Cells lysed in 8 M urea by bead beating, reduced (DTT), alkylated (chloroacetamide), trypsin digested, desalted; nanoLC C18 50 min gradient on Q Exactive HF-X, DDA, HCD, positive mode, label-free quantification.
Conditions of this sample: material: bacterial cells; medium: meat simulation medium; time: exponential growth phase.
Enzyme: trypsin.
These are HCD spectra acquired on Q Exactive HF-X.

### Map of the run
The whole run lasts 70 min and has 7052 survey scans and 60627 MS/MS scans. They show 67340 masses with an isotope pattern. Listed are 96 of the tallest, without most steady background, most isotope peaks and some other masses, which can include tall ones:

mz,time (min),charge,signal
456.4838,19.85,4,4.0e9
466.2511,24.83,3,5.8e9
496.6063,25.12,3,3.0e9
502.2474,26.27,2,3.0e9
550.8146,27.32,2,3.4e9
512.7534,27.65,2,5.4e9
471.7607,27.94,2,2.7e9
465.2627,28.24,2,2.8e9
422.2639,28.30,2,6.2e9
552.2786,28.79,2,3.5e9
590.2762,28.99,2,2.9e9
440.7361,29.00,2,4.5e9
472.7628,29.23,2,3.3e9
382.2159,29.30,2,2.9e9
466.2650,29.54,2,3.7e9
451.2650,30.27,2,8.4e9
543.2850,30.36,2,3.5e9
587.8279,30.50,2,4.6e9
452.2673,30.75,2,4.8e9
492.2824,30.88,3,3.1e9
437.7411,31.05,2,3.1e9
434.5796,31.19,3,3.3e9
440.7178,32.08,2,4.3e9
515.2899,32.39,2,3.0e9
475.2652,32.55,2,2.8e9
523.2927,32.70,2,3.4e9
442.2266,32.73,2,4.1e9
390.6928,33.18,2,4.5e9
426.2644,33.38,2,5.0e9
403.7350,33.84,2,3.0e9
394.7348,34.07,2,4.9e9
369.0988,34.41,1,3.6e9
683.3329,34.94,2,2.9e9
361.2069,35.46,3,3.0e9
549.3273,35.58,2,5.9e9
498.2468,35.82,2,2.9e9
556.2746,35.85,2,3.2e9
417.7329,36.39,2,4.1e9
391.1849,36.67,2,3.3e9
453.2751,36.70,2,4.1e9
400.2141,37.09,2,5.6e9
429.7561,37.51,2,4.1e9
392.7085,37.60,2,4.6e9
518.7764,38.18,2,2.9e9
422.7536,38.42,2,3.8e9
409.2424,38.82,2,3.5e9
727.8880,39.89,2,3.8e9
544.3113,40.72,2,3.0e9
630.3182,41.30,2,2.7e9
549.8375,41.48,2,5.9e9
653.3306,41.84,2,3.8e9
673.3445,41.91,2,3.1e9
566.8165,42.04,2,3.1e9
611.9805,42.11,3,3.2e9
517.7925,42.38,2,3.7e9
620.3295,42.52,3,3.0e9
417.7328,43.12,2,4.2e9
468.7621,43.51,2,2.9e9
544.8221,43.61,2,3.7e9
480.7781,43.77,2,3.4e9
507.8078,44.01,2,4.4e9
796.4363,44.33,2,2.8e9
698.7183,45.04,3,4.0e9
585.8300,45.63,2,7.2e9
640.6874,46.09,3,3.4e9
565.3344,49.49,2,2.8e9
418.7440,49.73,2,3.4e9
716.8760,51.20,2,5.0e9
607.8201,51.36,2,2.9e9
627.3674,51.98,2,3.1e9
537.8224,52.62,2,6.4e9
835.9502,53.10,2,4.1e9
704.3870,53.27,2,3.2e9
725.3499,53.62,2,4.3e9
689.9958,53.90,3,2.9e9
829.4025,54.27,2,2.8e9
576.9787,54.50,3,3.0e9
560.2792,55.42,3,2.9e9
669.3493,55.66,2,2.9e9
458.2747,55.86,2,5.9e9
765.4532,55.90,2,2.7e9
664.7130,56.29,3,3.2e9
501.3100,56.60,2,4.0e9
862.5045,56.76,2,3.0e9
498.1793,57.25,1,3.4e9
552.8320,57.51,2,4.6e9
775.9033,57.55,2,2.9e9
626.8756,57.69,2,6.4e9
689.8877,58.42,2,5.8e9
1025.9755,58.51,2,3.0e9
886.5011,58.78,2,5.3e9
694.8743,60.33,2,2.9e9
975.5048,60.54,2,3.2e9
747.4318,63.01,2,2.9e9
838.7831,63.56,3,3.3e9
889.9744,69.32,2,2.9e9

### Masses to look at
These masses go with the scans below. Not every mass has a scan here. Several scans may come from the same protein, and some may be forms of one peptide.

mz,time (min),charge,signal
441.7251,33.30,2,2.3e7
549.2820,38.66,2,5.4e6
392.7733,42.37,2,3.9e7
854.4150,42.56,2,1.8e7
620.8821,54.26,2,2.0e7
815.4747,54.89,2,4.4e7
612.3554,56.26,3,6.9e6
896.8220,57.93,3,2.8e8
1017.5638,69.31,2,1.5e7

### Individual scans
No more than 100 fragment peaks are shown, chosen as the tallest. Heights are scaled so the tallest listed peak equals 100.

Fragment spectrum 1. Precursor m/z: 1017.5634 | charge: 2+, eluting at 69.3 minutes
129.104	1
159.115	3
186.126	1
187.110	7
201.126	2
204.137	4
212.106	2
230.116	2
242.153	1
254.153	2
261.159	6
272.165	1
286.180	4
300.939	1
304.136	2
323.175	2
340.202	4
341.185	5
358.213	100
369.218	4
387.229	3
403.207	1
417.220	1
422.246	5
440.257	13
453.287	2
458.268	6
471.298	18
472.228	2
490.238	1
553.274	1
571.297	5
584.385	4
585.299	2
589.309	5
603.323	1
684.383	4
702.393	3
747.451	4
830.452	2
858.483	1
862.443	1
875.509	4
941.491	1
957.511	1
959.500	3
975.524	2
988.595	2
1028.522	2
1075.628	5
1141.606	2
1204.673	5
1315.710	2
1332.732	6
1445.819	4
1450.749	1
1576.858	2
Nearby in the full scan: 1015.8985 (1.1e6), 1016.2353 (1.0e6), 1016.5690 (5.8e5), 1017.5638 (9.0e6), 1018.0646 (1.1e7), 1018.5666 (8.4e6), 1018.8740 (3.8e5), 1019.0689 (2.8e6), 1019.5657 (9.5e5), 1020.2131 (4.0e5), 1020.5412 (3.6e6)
Candidates:
1) SVVTAMLQESIQYLLPGGK | 0.99
From: Class I SAM-dependent methyltransferase (KII88_08730, A0AB35G1G1)
Peak labels:
ion	m/z
y1-H2O	129.104
a2	159.115
y2-H2O	186.126
b2	187.110
int. VT	201.126
y2	204.137
int. PGG	212.106
int. LQ	242.153
int. VTA-H2O	254.153
y3	261.159
int. VTA	272.165
b3	286.180
int. TAM	304.136
y4-H2O	340.202
y4-NH3	341.185
y4	358.213
b4-H2O	369.218
b4	387.229
int. VTAM	403.207
int. TAML	417.220
b5-H2O	440.257
b5	458.268
y5	471.298
b6-H2O	571.297
y6	584.385
b6	589.309
b7-H2O	684.383
b7	702.393
y7	747.451
b8	830.452
y8-NH3	858.483
y8	875.509
b9-H2O	941.491
b9	959.500
y9	988.595
b10-H2O	1028.522
y10	1075.628
b11-H2O	1141.606
y11	1204.673
y12-NH3	1315.710
y12	1332.732
y13	1445.819
b13	1450.749
y14	1576.858

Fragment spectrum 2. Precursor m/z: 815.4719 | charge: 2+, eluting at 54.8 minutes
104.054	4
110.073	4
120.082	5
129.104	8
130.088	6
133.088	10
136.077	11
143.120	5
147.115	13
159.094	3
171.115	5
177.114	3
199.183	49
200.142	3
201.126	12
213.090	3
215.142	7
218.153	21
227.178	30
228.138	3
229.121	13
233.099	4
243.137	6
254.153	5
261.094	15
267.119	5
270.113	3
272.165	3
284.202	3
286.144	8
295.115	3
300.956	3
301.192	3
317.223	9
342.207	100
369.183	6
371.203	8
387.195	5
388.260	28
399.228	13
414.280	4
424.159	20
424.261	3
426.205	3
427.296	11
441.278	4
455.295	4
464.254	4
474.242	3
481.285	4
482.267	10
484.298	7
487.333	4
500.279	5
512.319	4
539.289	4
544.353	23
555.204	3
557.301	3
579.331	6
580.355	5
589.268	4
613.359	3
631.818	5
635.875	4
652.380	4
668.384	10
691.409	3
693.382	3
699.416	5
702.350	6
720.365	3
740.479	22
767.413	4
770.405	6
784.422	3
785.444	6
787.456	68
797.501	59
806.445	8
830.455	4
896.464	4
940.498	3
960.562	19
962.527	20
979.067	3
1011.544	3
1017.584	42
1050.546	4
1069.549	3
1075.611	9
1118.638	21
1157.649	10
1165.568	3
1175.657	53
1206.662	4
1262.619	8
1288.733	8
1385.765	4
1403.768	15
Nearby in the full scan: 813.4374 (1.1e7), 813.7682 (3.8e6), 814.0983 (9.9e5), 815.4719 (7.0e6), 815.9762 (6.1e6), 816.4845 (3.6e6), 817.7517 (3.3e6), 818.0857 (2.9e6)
Candidates:
1) ILDLGTGYGPVGVAVAK | 0.99
From: Class I SAM-dependent methyltransferase (KII88_08730, A0AB35G1G1)
Peak labels:
ion	m/z
y1-H2O	129.104
y1-NH3	130.088
Y immonium	136.077
int. LG-CO	143.120
y1	147.115
int. LG	171.115
a2	199.183
y2-H2O	200.142
y2-NH3	201.126
y2	218.153
b2	227.178
int. GVA	228.138
int. LD	229.121
int. GPV	254.153
int. LGT	272.165
int. DLG	286.144
y3	317.223
b3	342.207
int. DLGT	387.195
y4	388.260
int. LDLG	399.228
int. PVGVA	424.261
a4	427.296
b4	455.295
y5	487.333
b5	512.319
y6	544.353
y13-H2O 2+	579.331
b6	613.359
y14-H2O 2+	635.875
b7-H2O	652.380
y15-H2O 2+	693.382
y8	740.479
y9	797.501
y10	960.562
y11	1017.584
y12	1118.638
y13-H2O	1157.649
y13	1175.657
y14	1288.733
y15-H2O	1385.765
y15	1403.768

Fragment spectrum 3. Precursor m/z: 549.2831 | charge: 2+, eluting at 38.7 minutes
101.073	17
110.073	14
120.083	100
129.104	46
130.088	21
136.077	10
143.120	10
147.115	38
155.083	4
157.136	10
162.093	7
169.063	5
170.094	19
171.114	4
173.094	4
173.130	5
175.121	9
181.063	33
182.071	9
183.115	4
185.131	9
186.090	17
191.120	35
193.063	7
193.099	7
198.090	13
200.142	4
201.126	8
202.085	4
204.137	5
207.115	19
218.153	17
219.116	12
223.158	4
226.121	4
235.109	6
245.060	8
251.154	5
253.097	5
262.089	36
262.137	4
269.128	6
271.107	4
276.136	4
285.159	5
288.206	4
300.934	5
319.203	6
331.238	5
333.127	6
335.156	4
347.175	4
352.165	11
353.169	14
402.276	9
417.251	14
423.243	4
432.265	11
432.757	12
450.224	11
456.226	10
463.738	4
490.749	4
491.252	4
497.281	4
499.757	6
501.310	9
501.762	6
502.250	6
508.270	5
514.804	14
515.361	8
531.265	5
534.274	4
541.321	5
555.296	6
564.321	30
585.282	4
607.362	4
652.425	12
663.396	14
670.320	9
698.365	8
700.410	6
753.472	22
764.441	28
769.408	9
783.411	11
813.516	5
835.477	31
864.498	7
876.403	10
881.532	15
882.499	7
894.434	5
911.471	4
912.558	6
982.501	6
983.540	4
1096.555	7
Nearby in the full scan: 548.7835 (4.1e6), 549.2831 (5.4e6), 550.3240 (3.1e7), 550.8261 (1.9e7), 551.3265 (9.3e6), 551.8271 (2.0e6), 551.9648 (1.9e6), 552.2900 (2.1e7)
Candidates:
1) NM(ox)ATVFGNVK via the M+1 peak | 0.99
From: Class I SAM-dependent methyltransferase (KII88_08730, A0AB35G1G1)
Peak labels:
ion	m/z
F immonium	120.083
y1-H2O	129.104
y1-NH3	130.088
y1	147.115
b2-CH4SO	198.090
b2-NH3	245.060
b2	262.089
b3-CH4SO	269.128
b3	333.127
y4	417.251
y5	564.321
y6	663.396
y7	764.441
y8	835.477
precursor	1096.555

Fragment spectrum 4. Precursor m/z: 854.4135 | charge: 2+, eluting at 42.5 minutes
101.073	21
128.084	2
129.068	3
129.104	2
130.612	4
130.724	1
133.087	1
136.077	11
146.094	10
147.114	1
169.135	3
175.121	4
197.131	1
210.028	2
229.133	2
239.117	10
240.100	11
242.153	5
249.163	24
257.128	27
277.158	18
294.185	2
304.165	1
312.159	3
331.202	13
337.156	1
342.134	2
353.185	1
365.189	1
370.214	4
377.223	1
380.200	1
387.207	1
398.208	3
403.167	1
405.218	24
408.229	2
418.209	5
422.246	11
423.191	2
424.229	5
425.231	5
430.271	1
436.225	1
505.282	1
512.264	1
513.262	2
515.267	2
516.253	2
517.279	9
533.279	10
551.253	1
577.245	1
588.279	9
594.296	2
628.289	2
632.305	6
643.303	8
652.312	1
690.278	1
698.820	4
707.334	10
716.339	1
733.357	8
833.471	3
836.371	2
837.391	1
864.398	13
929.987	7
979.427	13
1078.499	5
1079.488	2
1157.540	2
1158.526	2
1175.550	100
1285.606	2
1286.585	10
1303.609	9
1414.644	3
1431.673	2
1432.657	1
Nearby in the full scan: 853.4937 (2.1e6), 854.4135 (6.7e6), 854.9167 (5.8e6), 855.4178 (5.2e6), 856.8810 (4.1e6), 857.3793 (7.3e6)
Candidates:
1) YLQQPVDMTDVNER | 0.99
From: Class I SAM-dependent methyltransferase (KII88_08730, A0AB35G1G1)
Peak labels:
ion	m/z
Q immonium	101.073
Y immonium	136.077
int. PV-CO	169.135
y1	175.121
int. PV	197.131
int. QQ-CO	229.133
int. LQ	242.153
a2	249.163
int. QQ	257.128
b2	277.158
y2	304.165
int. PVD	312.159
int. LQQ	370.214
a3	377.223
b3-H2O	387.207
b3	405.218
y3	418.209
a4	505.282
b4-H2O	515.267
b4-NH3	516.253
y4	517.279
b4	533.279
y10 2+	588.279
y5	632.305
y11-H2O 2+	643.303
y11 2+	652.312
y12-H2O 2+	707.334
y12 2+	716.339
y6	733.357
y7	864.398
y8	979.427
y9	1078.499
y10-H2O	1157.540
y10-NH3	1158.526
y10	1175.550
y11-H2O	1285.606
y11-NH3	1286.585
y11	1303.609
y12-NH3	1414.644
y12	1431.673

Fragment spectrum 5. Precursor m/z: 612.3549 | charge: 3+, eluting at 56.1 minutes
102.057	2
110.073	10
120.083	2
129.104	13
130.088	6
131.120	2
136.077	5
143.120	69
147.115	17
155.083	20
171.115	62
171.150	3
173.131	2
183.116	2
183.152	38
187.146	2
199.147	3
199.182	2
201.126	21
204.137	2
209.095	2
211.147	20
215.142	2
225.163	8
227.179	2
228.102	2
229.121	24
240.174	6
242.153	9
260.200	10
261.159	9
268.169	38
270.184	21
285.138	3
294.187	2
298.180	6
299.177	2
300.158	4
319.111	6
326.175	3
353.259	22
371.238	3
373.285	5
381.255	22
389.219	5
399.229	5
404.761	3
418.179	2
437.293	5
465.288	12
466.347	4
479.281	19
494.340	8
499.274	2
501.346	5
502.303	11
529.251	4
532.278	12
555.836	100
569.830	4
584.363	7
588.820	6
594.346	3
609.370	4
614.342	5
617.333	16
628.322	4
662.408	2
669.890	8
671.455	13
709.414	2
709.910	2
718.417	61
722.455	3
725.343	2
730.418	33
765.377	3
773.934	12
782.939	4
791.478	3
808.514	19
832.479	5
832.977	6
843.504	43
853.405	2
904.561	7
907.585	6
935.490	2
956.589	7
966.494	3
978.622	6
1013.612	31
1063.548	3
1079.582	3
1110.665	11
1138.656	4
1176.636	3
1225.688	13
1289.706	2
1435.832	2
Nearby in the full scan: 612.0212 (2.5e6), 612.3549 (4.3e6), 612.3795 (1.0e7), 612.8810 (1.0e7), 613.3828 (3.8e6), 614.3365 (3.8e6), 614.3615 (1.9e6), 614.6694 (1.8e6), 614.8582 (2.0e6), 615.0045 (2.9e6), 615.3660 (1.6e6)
Candidates: no peptide assigned

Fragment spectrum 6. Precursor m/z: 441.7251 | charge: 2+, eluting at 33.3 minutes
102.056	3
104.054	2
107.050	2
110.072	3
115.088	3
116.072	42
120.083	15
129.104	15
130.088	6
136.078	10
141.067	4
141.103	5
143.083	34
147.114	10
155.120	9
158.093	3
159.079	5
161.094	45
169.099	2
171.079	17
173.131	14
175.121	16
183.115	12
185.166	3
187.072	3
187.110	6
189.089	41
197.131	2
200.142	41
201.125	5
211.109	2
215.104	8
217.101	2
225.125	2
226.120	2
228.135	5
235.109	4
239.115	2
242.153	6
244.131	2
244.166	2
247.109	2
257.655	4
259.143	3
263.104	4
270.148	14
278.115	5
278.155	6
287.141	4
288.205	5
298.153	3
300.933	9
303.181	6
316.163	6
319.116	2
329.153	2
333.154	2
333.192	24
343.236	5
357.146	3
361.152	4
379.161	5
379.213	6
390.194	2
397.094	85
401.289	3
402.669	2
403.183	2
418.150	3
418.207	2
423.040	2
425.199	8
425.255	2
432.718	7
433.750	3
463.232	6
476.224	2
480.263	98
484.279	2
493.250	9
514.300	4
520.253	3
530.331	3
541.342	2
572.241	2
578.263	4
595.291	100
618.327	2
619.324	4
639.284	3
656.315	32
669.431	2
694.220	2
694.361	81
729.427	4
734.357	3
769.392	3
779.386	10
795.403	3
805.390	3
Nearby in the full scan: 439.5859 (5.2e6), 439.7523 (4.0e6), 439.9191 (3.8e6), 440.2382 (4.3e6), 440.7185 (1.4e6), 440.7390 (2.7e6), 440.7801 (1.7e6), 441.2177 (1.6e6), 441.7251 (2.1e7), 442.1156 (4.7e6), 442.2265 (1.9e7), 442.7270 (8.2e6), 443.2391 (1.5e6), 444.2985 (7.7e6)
Candidates:
1) STVDFGTR | 0.99
From: Class I SAM-dependent methyltransferase (KII88_08730, A0AB35G1G1)
Peak labels:
ion	m/z
F immonium	120.083
int. GT-H2O	141.067
y1-NH3	158.093
int. GT	159.079
a2	161.094
b2-H2O	171.079
int. TV-CO	173.131
y1	175.121
int. TV-H2O	183.115
int. VD-CO	187.110
b2	189.089
int. TV	201.125
int. VD	215.104
int. DF-CO	235.109
y2-NH3	259.143
int. DF	263.104
b3-H2O	270.148
y3-NH3	316.163
y3	333.192
precursor-H2O 2+	432.718
y4-NH3	463.232
y4	480.263
y5-NH3	578.263
y5	595.291
y6	694.361
y7	795.403

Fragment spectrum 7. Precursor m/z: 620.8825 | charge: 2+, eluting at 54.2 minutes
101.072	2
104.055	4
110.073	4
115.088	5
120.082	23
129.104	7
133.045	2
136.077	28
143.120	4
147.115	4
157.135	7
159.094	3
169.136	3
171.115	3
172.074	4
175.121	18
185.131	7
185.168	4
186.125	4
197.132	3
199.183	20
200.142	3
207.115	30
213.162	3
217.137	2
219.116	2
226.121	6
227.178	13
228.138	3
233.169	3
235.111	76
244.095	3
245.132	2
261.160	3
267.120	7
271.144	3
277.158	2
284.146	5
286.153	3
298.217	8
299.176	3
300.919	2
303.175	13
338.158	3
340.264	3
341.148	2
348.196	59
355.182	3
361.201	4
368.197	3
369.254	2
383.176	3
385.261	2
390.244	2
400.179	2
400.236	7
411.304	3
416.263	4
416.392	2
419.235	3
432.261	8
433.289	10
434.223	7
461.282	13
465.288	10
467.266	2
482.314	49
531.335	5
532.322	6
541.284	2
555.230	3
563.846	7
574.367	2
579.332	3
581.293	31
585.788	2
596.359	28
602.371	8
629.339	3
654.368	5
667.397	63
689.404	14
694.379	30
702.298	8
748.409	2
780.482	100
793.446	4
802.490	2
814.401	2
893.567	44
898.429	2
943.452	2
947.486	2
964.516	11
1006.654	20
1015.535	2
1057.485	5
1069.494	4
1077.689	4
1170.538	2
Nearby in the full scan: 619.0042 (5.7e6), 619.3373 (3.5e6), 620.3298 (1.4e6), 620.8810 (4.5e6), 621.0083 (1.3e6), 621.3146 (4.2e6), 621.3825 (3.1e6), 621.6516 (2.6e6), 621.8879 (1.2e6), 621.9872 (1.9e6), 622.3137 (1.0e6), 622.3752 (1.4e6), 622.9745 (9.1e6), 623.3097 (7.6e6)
Candidates:
1) YALILANPPIR | 0.99
From: Class I SAM-dependent methyltransferase (KII88_08730, A0AB35G1G1)
Peak labels:
ion	m/z
Y immonium	136.077
int. AL-CO	157.135
y1	175.121
int. AL	185.131
int. LI-CO	199.183
a2	207.115
int. LI	227.178
b2	235.111
int. ALI	298.217
int. LAN	299.176
int. LIL	340.264
b3	348.196
y3	385.261
int. ALIL	411.304
a4	433.289
b4	461.282
y4-NH3	465.288
y4	482.314
b5	574.367
y5-NH3	579.332
y5	596.359
y6	667.397
y7	780.482
y8	893.567
y9	1006.654
y10	1077.689

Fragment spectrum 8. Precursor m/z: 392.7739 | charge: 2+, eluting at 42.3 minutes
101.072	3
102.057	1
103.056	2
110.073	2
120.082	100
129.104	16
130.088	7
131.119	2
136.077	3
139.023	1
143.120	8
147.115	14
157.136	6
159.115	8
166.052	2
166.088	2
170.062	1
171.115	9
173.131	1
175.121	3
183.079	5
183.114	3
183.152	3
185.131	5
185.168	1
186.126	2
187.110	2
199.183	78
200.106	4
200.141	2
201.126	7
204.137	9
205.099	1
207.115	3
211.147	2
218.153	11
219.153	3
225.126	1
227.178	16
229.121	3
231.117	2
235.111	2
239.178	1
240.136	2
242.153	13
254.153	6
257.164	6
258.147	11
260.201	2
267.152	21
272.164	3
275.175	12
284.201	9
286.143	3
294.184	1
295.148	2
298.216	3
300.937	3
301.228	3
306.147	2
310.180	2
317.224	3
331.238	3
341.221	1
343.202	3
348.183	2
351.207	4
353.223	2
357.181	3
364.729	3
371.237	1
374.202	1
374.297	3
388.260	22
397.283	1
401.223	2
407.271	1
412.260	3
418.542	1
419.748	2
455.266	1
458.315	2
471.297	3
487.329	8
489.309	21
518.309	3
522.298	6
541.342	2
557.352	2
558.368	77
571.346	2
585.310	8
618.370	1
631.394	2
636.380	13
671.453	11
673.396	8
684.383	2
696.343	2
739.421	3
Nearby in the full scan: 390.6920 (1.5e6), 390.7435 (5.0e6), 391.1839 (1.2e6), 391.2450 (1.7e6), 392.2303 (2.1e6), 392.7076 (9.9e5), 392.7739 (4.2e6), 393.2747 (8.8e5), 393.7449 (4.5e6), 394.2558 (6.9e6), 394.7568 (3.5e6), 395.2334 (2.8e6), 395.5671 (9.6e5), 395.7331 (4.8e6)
Candidates:
1) LLAVIQK | 0.50
2) LIAVLQK | 0.50
I/L variants: identical fragment masses.
From: Class I SAM-dependent methyltransferase (KII88_08730, A0AB35G1G1)
Peak labels (top candidate):
ion	m/z
Q immonium	101.072
y1-H2O	129.104
y1-NH3	130.088
y1	147.115
a2	199.183
b2	227.178
y2-H2O	257.164
y2-NH3	258.147
y2	275.175
int. LAV	284.201
b3	298.216
int. VIQ	341.221
y3-NH3	371.237
y3	388.260
b4	397.283
int. AVIQ	412.260
y4	487.329
y5-NH3	541.342
y5	558.368
y6	671.453

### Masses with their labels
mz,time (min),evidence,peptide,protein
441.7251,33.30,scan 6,STVDFGTR,Class I SAM-dependent methyltransferase (A0AB35G1G1)
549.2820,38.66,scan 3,NM(ox)ATVFGNVK via the M+1 peak,Class I SAM-dependent methyltransferase (A0AB35G1G1)
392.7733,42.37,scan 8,LLAVIQK (I or L uncertain),Class I SAM-dependent methyltransferase (A0AB35G1G1)
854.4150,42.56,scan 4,YLQQPVDMTDVNER,Class I SAM-dependent methyltransferase (A0AB35G1G1)
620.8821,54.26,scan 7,YALILANPPIR,Class I SAM-dependent methyltransferase (A0AB35G1G1)
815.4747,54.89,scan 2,ILDLGTGYGPVGVAVAK,Class I SAM-dependent methyltransferase (A0AB35G1G1)
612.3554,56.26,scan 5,no label,-
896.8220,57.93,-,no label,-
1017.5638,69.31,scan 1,SVVTAMLQESIQYLLPGGK,Class I SAM-dependent methyltransferase (A0AB35G1G1)

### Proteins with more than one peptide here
- Scans 1, 2, 3, 4, 6, 7 and 8: 7 peptides of Class I SAM-dependent methyltransferase (KII88_08730, A0AB35G1G1). These scans cover residues 48-55, 71-101, 134-144, 148-173 and 183-192 of its 213 residues.